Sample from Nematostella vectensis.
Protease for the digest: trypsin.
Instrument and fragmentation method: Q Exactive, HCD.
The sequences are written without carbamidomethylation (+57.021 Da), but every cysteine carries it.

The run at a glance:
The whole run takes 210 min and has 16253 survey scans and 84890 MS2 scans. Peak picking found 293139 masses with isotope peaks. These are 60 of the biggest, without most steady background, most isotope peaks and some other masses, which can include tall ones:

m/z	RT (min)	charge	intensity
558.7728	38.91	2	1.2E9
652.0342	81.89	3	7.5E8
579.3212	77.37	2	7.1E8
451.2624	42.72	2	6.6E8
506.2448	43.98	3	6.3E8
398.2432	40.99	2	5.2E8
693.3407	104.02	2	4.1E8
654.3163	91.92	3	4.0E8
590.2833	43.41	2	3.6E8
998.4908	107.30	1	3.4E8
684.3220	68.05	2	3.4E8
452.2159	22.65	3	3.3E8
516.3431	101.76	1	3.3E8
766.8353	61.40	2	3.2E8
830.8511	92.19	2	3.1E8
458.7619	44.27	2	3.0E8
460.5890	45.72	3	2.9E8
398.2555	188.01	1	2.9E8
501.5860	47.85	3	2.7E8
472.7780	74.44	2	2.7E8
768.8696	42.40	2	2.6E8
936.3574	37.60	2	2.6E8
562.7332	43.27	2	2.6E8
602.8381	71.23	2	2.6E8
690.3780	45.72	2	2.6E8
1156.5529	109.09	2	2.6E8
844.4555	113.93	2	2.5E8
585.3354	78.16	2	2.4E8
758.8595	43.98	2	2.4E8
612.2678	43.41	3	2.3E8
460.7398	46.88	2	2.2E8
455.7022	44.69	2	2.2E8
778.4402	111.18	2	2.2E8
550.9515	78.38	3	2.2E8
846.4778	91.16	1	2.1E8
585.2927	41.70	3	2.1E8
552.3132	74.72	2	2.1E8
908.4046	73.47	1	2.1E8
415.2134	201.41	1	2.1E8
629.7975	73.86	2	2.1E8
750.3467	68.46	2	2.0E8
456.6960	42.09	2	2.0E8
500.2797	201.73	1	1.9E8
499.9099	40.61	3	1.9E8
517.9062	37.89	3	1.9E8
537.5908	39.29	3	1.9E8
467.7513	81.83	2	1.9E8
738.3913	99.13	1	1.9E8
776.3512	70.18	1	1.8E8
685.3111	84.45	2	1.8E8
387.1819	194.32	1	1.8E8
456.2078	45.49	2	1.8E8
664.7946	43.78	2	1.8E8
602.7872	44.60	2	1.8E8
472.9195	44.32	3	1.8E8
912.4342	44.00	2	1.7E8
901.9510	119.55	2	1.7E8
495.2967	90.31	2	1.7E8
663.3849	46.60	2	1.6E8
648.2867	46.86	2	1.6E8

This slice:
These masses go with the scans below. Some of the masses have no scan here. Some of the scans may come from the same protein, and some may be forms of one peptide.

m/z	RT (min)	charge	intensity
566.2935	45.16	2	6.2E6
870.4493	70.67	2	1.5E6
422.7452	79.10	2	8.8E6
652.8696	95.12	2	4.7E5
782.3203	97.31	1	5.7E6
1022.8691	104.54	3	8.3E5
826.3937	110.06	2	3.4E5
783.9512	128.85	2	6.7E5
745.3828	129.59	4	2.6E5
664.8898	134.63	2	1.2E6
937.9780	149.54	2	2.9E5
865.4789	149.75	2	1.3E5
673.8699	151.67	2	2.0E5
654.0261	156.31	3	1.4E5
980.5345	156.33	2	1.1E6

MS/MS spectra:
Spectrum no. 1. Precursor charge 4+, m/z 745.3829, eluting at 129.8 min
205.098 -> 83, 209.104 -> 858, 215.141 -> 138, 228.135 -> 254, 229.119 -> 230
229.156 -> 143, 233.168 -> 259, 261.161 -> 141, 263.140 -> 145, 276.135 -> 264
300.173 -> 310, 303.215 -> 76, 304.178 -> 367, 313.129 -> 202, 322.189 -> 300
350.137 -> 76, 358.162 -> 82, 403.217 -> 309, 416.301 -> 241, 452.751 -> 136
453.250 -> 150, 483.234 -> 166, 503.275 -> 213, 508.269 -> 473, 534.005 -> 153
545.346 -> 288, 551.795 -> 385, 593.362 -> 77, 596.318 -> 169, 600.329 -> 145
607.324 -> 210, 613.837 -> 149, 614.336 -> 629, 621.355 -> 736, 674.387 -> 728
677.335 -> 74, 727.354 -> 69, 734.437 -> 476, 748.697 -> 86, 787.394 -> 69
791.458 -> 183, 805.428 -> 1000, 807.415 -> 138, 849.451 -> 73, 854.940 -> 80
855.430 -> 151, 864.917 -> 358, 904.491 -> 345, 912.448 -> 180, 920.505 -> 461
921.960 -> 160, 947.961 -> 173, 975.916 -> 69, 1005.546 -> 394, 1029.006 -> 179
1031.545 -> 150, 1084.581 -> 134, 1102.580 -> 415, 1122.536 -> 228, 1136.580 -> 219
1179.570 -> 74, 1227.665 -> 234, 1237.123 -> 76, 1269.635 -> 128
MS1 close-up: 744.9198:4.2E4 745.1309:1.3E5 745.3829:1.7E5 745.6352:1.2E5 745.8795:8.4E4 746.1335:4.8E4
Putative IDs:
* HALWILGEYADSKEDIMTVMEEIRK at M+1	99%
Protein: Coatomer subunit beta (NEMVEDRAFT_v1g124098, A7SMS0)
Marked peaks:
| m/z | ion |
|---|---|
| 805.43 | y6 |
| 209.10 | b2 |
| 621.36 | b5 |
| 674.39 | y5 |
| 734.44 | b6 |
| 508.27 | b4 |
| 920.51 | b8 |
| 1005.55 | y8 |
| 304.18 | b3-H2O |
| 864.92 | b15^2 |
| 904.49 | y7 |
| 300.17 | int LW |
| 403.22 | y6^2 |
| 322.19 | b3 |
| 545.35 | y4 |
| 416.30 | y3 |
| 229.12 | int DI |
| 1122.54 | y19^2 |
| 1136.58 | y9 |
| 503.28 | y8^2 |
| 791.46 | b7 |
| 912.45 | y15^2 |
| 1029.01 | b18-NH3^2 |
| 947.96 | y16^2 |
| 453.25 | y7^2 isotope |
| 807.42 | b14^2 |
| 452.75 | y7^2 |
| 1269.64 | b11 |
| 748.70 | y19^3 |
| 358.16 | int EDI |
| 854.94 | y14^2 |
| 593.36 | a5 |
| 350.14 | int GEY |
| 303.22 | y2 |

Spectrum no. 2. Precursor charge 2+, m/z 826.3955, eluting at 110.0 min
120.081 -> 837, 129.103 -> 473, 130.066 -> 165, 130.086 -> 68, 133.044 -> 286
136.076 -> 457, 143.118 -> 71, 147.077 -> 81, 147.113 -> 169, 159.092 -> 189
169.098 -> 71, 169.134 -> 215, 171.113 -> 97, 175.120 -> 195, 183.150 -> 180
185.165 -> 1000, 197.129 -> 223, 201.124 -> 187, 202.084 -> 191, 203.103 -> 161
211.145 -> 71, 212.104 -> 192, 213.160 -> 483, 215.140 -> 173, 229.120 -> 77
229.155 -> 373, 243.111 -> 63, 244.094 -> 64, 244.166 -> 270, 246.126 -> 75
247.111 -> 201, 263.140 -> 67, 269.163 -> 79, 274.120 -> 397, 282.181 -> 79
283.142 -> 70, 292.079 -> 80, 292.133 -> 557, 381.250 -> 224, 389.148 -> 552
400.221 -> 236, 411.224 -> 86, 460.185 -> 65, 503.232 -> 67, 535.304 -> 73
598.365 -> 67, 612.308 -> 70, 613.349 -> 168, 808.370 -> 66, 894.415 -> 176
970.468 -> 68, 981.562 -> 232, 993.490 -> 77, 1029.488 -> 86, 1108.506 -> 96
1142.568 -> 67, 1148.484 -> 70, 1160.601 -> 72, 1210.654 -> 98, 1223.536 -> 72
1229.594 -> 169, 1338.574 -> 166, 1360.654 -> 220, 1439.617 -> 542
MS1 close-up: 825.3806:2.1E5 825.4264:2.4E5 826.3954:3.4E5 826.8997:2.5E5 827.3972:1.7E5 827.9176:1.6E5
Putative IDs:
* VITDDDVDRISMCL	99%
Protein: Coatomer subunit beta (NEMVEDRAFT_v1g124098, A7SMS0)
Marked peaks:
| m/z | ion |
|---|---|
| 185.17 | a2 |
| 292.13 | y2 |
| 1439.62 | y12 |
| 213.16 | b2 |
| 274.12 | y2-H2O |
| 133.04 | imm. C(cam) |
| 1360.65 | b12 |
| 894.42 | y7 |
| 1229.59 | b11 |
| 1338.57 | y11 |
| 1108.51 | y9 |
| 1029.49 | b9 |
| 411.22 | b4-H2O |
| 993.49 | y8 |
| 1223.54 | y10 |
| 1142.57 | b10 |

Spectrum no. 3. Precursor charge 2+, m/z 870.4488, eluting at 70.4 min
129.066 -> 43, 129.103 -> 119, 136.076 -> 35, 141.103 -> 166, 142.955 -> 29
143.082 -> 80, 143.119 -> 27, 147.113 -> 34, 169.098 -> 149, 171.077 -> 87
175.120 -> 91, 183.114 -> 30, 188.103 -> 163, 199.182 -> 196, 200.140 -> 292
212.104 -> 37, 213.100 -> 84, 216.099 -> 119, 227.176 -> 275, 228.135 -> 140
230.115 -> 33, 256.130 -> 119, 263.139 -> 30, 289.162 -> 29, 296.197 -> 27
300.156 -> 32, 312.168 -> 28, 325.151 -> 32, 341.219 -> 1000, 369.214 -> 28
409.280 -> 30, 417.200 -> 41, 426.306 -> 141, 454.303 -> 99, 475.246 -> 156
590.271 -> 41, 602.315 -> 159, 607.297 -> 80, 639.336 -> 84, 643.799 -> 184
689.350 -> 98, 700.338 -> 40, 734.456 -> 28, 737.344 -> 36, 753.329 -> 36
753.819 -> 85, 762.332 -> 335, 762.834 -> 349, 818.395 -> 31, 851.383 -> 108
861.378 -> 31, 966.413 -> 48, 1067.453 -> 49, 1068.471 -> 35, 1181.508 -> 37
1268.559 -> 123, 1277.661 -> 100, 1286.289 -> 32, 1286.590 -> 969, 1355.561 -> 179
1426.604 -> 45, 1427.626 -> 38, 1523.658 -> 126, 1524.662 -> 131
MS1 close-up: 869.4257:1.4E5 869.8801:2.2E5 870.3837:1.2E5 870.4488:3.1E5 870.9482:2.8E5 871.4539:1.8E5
Putative IDs:
* LINIPNEQESPTEQK	99%
Protein: Coatomer subunit beta (NEMVEDRAFT_v1g124098, A7SMS0)
Marked peaks:
| m/z | ion |
|---|---|
| 341.22 | b3 |
| 1286.59 | y11 |
| 200.14 | int IN-CO |
| 227.18 | b2 |
| 199.18 | a2 |
| 643.80 | y11^2 |
| 602.32 | y5 |
| 426.31 | a4 |
| 228.14 | int IN |
| 129.10 | y1-H2O |
| 454.30 | b4 |
| 689.35 | y6 |
| 700.34 | y12^2 |
| 212.10 | int PN |
| 147.11 | y1 |
| 818.40 | y7 |

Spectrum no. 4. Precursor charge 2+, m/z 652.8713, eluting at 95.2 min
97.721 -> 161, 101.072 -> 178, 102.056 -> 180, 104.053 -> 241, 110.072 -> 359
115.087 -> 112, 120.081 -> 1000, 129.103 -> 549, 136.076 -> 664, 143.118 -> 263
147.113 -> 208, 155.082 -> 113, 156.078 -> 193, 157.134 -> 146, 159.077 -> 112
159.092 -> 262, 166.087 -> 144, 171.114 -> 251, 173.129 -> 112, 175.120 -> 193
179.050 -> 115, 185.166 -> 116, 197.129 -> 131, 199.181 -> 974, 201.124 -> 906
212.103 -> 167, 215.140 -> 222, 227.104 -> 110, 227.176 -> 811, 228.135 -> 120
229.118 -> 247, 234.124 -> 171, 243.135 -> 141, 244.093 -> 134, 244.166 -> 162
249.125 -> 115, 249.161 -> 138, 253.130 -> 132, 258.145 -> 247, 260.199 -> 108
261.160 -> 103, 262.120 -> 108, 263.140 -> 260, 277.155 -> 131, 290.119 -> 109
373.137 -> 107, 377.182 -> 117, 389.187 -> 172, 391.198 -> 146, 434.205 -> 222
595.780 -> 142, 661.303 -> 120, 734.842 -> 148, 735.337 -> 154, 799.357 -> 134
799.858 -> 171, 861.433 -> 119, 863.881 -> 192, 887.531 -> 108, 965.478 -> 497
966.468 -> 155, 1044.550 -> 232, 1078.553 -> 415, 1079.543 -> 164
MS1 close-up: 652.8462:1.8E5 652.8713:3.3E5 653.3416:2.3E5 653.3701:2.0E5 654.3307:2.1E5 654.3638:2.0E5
Putative IDs:
* ILLGANDFSNIK	60%
Protein: Coatomer subunit beta (NEMVEDRAFT_v1g124098, A7SMS0), if the peptide is right
Marked peaks:
| m/z | ion |
|---|---|
| 120.08 | imm. F |
| 199.18 | a2 |
| 227.18 | b2 |
| 129.10 | y1-H2O |
| 965.48 | y9 |
| 1078.55 | y10 |
| 147.11 | y1 |
| 260.20 | y2 |

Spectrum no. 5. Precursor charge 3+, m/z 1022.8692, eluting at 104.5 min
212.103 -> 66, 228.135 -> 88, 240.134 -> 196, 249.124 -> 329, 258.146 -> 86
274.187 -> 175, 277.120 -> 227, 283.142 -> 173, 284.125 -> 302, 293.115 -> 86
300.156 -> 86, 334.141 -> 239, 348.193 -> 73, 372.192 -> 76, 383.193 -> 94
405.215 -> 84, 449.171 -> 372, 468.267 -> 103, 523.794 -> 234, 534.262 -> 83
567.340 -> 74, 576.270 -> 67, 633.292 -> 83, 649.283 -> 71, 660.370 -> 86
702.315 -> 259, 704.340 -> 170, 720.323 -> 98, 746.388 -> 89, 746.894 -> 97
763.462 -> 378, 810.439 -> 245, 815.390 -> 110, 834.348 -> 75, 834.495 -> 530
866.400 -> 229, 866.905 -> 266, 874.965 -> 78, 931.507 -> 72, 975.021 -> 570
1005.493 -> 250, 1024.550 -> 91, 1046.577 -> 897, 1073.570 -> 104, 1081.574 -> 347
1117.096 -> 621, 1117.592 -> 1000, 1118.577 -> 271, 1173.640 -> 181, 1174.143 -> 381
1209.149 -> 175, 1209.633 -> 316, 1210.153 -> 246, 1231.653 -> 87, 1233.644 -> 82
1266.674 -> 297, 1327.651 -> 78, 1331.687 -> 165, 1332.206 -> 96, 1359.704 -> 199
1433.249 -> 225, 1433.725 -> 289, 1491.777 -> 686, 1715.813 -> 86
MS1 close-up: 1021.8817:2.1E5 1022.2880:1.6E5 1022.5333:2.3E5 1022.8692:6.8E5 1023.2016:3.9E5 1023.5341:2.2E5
Putative IDs:
* SIFGEDALANVSIEKPYGQPDAPVVGHVR at M+1	99%
Protein: Coatomer subunit beta (NEMVEDRAFT_v1g124098, A7SMS0)
Marked peaks:
| m/z | ion |
|---|---|
| 1117.59 | y21^2 isotope |
| 1046.58 | y10 |
| 1491.78 | y14 |
| 1117.10 | y21^2 |
| 975.02 | y18^2 |
| 834.50 | y8 |
| 1174.14 | y22^2 isotope |
| 763.46 | y7 |
| 449.17 | int FGED |
| 1081.57 | y20^2 |
| 284.13 | int PDA |
| 1266.67 | y24^2 |
| 702.32 | b7-H2O |
| 810.44 | y15^2 |
| 334.14 | int FGE |
| 523.79 | y10^2 |
| 1433.25 | y27^2 |
| 1359.70 | y26^2 |
| 240.13 | int EK-H2O |
| 1173.64 | y22^2 |
| 1209.15 | y23^2 |
| 274.19 | y2 |
| 283.14 | int GQP |
| 815.39 | b8-H2O |
| 468.27 | y4 |
| 720.32 | b7 |
| 746.89 | y14^2 isotope |
| 383.19 | int DAPV |
| 1024.55 | y19^2 |
| 746.39 | y14^2 |
| 1231.65 | y12 |
| 300.16 | int DAL |
| 258.15 | int EK |
| 405.22 | b4 |
| 534.26 | b5 |
| 874.97 | y16^2 |
| 372.19 | int ANVS |
| 567.34 | y5 |
| 348.19 | b3 |
| 931.51 | y17^2 |
| 649.28 | b6 |

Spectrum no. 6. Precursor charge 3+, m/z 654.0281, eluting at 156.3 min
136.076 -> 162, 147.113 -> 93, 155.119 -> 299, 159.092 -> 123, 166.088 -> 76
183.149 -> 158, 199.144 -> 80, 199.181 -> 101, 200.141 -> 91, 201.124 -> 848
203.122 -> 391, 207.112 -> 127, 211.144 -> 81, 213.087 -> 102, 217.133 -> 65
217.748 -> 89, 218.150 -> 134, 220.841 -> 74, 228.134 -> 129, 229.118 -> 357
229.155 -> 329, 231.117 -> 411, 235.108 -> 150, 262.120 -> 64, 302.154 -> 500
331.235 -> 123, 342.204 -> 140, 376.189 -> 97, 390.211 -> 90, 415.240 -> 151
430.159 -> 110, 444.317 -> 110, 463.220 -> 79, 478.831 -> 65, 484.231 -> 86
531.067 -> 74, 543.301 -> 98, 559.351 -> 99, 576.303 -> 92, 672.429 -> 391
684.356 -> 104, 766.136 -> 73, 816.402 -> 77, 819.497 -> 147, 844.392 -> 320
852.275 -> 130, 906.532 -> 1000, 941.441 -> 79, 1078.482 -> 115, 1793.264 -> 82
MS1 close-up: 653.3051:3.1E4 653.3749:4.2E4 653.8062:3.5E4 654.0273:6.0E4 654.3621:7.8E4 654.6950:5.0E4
Putative IDs:
* VMAIQADDPISFLDLLAK	99%
Protein: Coatomer subunit beta (NEMVEDRAFT_v1g124098, A7SMS0)
Marked peaks:
| m/z | ion |
|---|---|
| 906.53 | y8 |
| 201.12 | y2-NH3 |
| 302.15 | b3 |
| 231.12 | b2 |
| 672.43 | y6 |
| 203.12 | a2 |
| 229.12 | int LD |
| 844.39 | b8 |
| 183.15 | int PI-CO |
| 415.24 | b4 |
| 235.11 | int SF |
| 819.50 | y7 |
| 342.20 | int LDL |
| 218.15 | y2 |
| 207.11 | int SF-CO |
| 331.24 | y3 |
| 444.32 | y4 |
| 430.16 | int QADD |
| 213.09 | int DP |
| 559.35 | y5 |
| 543.30 | b5 |
| 376.19 | int FLD |
| 147.11 | y1 |
| 200.14 | y2-H2O |
| 211.14 | int PI |
| 941.44 | b9 |
| 463.22 | int SFLD |

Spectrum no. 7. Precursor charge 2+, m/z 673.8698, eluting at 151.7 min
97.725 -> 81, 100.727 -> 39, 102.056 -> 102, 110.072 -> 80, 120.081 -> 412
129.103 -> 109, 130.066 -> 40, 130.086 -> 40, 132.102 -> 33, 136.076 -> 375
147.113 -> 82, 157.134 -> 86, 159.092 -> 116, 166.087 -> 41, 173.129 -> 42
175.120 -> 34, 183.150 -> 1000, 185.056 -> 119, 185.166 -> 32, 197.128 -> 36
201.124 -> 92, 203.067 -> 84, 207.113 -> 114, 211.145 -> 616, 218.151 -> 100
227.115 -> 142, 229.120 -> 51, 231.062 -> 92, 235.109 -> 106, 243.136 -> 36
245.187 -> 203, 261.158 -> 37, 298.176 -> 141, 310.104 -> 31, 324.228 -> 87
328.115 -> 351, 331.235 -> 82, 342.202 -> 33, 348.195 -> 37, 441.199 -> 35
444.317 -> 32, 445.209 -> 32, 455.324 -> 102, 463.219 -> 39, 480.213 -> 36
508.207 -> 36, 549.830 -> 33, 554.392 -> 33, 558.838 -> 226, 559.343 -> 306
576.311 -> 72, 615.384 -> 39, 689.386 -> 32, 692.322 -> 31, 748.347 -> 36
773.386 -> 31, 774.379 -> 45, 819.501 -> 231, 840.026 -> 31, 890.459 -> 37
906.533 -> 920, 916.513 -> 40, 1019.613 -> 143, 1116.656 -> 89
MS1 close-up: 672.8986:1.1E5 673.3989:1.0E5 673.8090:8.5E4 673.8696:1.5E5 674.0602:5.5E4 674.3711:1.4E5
Compared with scan 6, this peptide measures about 613.34 Da lighter. The peaks in common include that scan's y1, y2, y3, y4, y5, y7 and y8. Moved by the same mass: that scan's b8 to 231.06 (b2 here).
Putative IDs:
* DDPISFLDLLAK	99%
Protein: Coatomer subunit beta (NEMVEDRAFT_v1g124098, A7SMS0)
Marked peaks:
| m/z | ion |
|---|---|
| 183.15 | int PI-CO |
| 906.53 | y8 |
| 211.15 | int PI |
| 120.08 | imm. F |
| 328.12 | b3 |
| 559.34 | y5 |
| 819.50 | y7 |
| 558.84 | y10^2 |
| 1019.61 | y9 |
| 298.18 | int PIS |
| 207.11 | int SF-CO |
| 129.10 | y1-H2O |
| 235.11 | int SF |
| 218.15 | y2 |
| 201.12 | y2-NH3 |
| 231.06 | b2 |
| 203.07 | a2 |
| 331.24 | y3 |
| 147.11 | y1 |
| 229.12 | int LD |
| 130.09 | y1-NH3 |
| 463.22 | int SFLD |
| 261.16 | int FL |
| 348.20 | int ISF |
| 441.20 | b4 |
| 549.83 | y10-H2O^2 |
| 342.20 | int LDL |
| 444.32 | y4 |
| 310.10 | b3-H2O |

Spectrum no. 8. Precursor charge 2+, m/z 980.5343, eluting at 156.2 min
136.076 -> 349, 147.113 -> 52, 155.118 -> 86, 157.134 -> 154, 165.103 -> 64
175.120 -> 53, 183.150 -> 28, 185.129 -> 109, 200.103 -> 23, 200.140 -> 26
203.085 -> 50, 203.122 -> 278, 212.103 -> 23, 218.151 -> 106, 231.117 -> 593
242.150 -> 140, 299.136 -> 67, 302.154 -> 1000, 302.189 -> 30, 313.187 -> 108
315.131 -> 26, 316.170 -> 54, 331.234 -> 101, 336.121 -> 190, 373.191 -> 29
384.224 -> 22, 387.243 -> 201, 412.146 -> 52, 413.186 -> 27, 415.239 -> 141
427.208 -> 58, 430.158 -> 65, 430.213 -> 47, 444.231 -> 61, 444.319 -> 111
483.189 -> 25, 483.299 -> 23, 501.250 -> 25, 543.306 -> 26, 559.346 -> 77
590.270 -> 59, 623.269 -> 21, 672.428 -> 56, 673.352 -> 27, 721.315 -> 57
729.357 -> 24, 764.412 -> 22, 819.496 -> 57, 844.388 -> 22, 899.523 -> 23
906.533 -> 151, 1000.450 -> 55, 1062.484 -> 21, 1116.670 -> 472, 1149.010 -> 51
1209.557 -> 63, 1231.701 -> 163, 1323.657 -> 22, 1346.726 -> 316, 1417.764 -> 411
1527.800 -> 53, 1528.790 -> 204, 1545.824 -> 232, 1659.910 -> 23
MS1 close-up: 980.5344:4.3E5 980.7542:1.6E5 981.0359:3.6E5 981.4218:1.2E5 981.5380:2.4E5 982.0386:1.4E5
Same neutral mass as scan 6, at another charge and at about the same time. The peaks in common include scan 6's y1, y2, y3, y4, y5, y6, y7 and y8.
Putative IDs:
* VMAIQADDPISFLDLLAK	99%
Protein: Coatomer subunit beta (NEMVEDRAFT_v1g124098, A7SMS0)
Marked peaks:
| m/z | ion |
|---|---|
| 302.15 | b3 |
| 231.12 | b2 |
| 1116.67 | y10 |
| 1417.76 | y13 |
| 1346.73 | y12 |
| 203.12 | a2 |
| 1545.82 | y14 |
| 1528.79 | y14-NH3 |
| 387.24 | a4 |
| 1231.70 | y11 |
| 157.13 | int AI-CO |
| 906.53 | y8 |
| 415.24 | b4 |
| 242.15 | int IQ |
| 444.32 | y4 |
| 185.13 | int AI |
| 313.19 | int AIQ |
| 218.15 | y2 |
| 331.23 | y3 |
| 559.35 | y5 |
| 430.16 | int QADD |
| 444.23 | int MAIQ |
| 819.50 | y7 |
| 672.43 | y6 |
| 316.17 | int MAI |
| 1527.80 | y14-H2O |
| 147.11 | y1 |
| 203.09 | int MA |
| 315.13 | int QAD |
| 200.14 | y2-H2O |
| 729.36 | b7 |
| 200.10 | int QA |
| 764.41 | y14-H2O^2 |
| 844.39 | b8 |
| 384.22 | int AIQA |

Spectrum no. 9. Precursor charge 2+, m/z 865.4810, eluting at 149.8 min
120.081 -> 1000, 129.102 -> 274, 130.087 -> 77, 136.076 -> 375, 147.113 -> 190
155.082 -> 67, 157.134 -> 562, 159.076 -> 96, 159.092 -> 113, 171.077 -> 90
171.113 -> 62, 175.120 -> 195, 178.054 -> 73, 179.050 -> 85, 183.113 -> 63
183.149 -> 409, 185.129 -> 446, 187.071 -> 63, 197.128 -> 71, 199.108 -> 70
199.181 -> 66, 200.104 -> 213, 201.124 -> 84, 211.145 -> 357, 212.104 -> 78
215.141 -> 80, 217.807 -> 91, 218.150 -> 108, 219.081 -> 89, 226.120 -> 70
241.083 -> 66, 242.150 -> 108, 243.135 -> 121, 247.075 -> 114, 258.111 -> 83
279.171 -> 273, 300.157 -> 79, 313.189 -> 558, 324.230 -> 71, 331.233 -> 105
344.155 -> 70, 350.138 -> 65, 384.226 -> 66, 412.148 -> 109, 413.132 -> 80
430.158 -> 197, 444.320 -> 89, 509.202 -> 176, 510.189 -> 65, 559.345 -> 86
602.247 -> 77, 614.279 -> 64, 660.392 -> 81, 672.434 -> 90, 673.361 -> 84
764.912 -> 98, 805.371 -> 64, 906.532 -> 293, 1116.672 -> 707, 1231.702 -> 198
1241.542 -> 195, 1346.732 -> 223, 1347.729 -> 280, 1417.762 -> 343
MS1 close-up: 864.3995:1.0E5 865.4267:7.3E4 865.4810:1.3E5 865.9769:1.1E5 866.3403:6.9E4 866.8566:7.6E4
Relative to scan 8, this peptide measures about 230.11 Da lighter. Shared peaks include that scan's y4, y5, y6, y8, y10, y11, y12 and y13. Moved by the same mass: that scan's b4 to 185.13 (b2 here), b8 to 614.28 (b6 here).
Putative IDs:
* AIQADDPISFLDLLAK	99%
Protein: Coatomer subunit beta (NEMVEDRAFT_v1g124098, A7SMS0)
Marked peaks:
| m/z | ion |
|---|---|
| 120.08 | imm. F |
| 1116.67 | y10 |
| 157.13 | a2 |
| 313.19 | b3 |
| 185.13 | b2 |
| 183.15 | int PI-CO |
| 211.15 | int PI |
| 1417.76 | y13 |
| 906.53 | y8 |
| 1347.73 | y12 isotope |
| 129.10 | y1-H2O |
| 1346.73 | y12 |
| 200.10 | int QA |
| 1231.70 | y11 |
| 430.16 | int QADD |
| 147.11 | y1 |
| 218.15 | y2 |
| 242.15 | int IQ |
| 331.23 | y3 |
| 159.08 | int AD-CO |
| 672.43 | y6 |
| 444.32 | y4 |
| 559.35 | y5 |
| 201.12 | y2-NH3 |
| 673.36 | int PISFLD |
| 130.09 | y1-NH3 |
| 384.23 | b4 |
| 614.28 | b6 |
| 187.07 | int AD |

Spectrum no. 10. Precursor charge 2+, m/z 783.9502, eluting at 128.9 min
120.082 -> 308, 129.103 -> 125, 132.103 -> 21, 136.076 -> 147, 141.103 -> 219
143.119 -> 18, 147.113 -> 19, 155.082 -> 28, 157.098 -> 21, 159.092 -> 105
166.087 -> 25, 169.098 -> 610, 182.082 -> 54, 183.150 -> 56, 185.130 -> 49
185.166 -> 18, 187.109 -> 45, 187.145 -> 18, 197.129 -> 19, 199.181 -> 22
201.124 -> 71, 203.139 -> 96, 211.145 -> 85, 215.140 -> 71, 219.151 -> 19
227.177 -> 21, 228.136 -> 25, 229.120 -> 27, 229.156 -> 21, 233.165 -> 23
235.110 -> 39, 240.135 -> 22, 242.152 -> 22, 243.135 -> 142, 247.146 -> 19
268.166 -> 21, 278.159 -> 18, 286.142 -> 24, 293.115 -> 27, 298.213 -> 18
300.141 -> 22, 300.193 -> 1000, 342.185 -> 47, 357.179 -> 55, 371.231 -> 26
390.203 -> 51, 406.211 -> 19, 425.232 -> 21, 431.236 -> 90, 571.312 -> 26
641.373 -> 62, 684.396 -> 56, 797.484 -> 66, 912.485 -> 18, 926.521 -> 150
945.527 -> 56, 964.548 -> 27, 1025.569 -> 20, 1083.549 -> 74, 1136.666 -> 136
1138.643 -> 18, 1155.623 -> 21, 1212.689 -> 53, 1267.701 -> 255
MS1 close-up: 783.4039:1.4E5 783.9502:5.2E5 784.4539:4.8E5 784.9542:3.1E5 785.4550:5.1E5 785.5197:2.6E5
Putative IDs:
* LKEAELLEPLMPAI	99%
Protein: Coatomer subunit beta (NEMVEDRAFT_v1g124098, A7SMS0)
Marked peaks:
| m/z | ion |
|---|---|
| 300.19 | y3 |
| 1267.70 | b11 |
| 926.52 | b8 |
| 1136.67 | b10 |
| 203.14 | y2 |
| 431.24 | y4 |
| 797.48 | b7 |
| 641.37 | y6 |
| 684.40 | b6 |
| 185.13 | y2-H2O |
| 342.19 | int PLM |
| 371.23 | b3 |
| 571.31 | b5 |
| 300.14 | int MPA |
| 132.10 | y1 |

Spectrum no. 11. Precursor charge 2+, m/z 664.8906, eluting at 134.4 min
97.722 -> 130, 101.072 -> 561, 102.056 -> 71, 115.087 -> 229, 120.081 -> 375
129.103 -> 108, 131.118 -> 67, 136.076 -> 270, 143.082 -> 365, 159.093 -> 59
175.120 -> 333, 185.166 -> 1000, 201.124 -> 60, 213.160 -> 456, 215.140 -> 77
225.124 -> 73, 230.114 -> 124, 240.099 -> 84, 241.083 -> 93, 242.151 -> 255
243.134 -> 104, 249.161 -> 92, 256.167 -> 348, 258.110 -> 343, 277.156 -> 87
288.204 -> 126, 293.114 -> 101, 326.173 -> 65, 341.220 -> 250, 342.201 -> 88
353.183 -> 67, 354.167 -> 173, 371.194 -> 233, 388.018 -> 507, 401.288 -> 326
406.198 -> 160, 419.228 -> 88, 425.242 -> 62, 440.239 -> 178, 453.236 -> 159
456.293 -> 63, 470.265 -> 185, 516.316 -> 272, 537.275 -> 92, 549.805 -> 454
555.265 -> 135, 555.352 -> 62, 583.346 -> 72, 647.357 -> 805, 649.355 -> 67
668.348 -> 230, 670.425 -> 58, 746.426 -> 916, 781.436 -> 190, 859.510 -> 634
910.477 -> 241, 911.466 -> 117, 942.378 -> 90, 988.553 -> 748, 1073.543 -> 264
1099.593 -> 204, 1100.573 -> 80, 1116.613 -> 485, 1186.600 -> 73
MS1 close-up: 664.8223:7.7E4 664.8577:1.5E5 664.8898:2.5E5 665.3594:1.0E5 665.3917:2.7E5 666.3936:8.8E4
Putative IDs:
* VLQELVMDILR	99%
Protein: Coatomer subunit beta (NEMVEDRAFT_v1g124098, A7SMS0)
Marked peaks:
| m/z | ion |
|---|---|
| 185.17 | a2 |
| 746.43 | y6 |
| 647.36 | y5 |
| 988.55 | y8 |
| 859.51 | y7 |
| 101.07 | imm. Q |
| 1116.61 | y9 |
| 213.16 | b2 |
| 549.81 | y9-H2O^2 |
| 258.11 | int QE |
| 175.12 | y1 |
| 401.29 | y3 |
| 516.32 | y4 |
| 242.15 | int LQ |
| 341.22 | b3 |
| 910.48 | b8-H2O |
| 371.19 | int LQE |
| 1099.59 | y9-NH3 |
| 470.27 | b4 |
| 453.24 | b4-NH3 |
| 288.20 | y2 |
| 230.11 | int QE-CO |
| 911.47 | b8-NH3 |
| 243.13 | int EL |
| 342.20 | int ELV |
| 240.10 | int QE-H2O |
| 215.14 | int EL-CO |
| 225.12 | int EL-H2O |
| 583.35 | b5 |
| 102.06 | imm. E |
| 353.18 | int LQE-H2O |
| 555.35 | a5 |

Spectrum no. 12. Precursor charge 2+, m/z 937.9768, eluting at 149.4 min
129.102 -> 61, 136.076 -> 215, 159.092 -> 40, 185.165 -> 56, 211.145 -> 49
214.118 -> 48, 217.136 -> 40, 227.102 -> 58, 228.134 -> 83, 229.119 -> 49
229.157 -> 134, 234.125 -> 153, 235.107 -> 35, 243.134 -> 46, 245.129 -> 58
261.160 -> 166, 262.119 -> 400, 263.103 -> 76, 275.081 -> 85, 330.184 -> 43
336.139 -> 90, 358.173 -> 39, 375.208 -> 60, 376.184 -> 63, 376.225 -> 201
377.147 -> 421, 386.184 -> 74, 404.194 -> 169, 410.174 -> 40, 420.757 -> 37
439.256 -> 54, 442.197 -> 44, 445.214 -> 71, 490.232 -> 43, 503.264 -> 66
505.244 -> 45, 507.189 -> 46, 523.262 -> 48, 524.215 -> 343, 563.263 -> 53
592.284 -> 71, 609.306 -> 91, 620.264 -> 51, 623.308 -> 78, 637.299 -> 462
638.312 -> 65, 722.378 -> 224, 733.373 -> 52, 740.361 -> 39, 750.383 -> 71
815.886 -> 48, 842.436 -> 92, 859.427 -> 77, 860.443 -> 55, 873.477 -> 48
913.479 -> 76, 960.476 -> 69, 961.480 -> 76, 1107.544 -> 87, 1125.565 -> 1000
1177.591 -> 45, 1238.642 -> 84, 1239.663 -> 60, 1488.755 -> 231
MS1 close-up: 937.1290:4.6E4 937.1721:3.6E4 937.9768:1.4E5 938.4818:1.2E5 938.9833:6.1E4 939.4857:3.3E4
Putative IDs:
* NFDFLIPDAPELVHTF	99%
Protein: Coatomer subunit beta (NEMVEDRAFT_v1g124098, A7SMS0)
Marked peaks:
| m/z | ion |
|---|---|
| 1125.57 | y10 |
| 637.30 | b5 |
| 377.15 | b3 |
| 262.12 | b2 |
| 524.22 | b4 |
| 404.19 | y3 |
| 261.16 | int FL |
| 234.13 | a2 |
| 842.44 | y7 |
| 609.31 | a5 |
| 1107.54 | y10-H2O |
| 1238.64 | y11 |
| 623.31 | int PDAPEL |
| 263.10 | int FD |
| 913.48 | y8 |
| 386.18 | y3-H2O |
| 750.38 | b6 |
| 503.26 | y4 |
| 227.10 | int PE |
| 439.26 | int LIPD |
| 211.15 | int IP |
| 507.19 | b4-NH3 |
| 243.13 | int EL |
| 410.17 | int FDF |
| 235.11 | int FD-CO |

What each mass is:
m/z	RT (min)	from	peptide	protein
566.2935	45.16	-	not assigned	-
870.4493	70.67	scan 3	LINIPNEQESPTEQK	Coatomer subunit beta (A7SMS0)
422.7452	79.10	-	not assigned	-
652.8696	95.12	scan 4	ILLGANDFSNIK (uncertain)	Coatomer subunit beta (A7SMS0), if the peptide is right
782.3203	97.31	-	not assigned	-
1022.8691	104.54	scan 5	SIFGEDALANVSIEKPYGQPDAPVVGHVR at M+1	Coatomer subunit beta (A7SMS0)
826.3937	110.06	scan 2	VITDDDVDRISMCL	Coatomer subunit beta (A7SMS0)
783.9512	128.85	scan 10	LKEAELLEPLMPAI	Coatomer subunit beta (A7SMS0)
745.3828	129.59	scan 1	HALWILGEYADSKEDIMTVMEEIRK at M+1	Coatomer subunit beta (A7SMS0)
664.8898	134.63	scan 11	VLQELVMDILR	Coatomer subunit beta (A7SMS0)
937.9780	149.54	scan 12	NFDFLIPDAPELVHTF	Coatomer subunit beta (A7SMS0)
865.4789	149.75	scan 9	AIQADDPISFLDLLAK	Coatomer subunit beta (A7SMS0)
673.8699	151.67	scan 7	DDPISFLDLLAK	Coatomer subunit beta (A7SMS0)
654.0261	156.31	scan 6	VMAIQADDPISFLDLLAK	Coatomer subunit beta (A7SMS0)
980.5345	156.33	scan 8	VMAIQADDPISFLDLLAK	Coatomer subunit beta (A7SMS0)

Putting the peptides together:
- Scans 1, 2, 3, 5, 6, 7, 8, 9, 10, 11 and 12: 10 peptides of Coatomer subunit beta (NEMVEDRAFT_v1g124098, A7SMS0). These scans cover residues 12-26, 128-141, 166-181, 318-328, 458-482, 613-626, 669-686 and 905-933 of its 961 residues. Scan 4 may belong here too.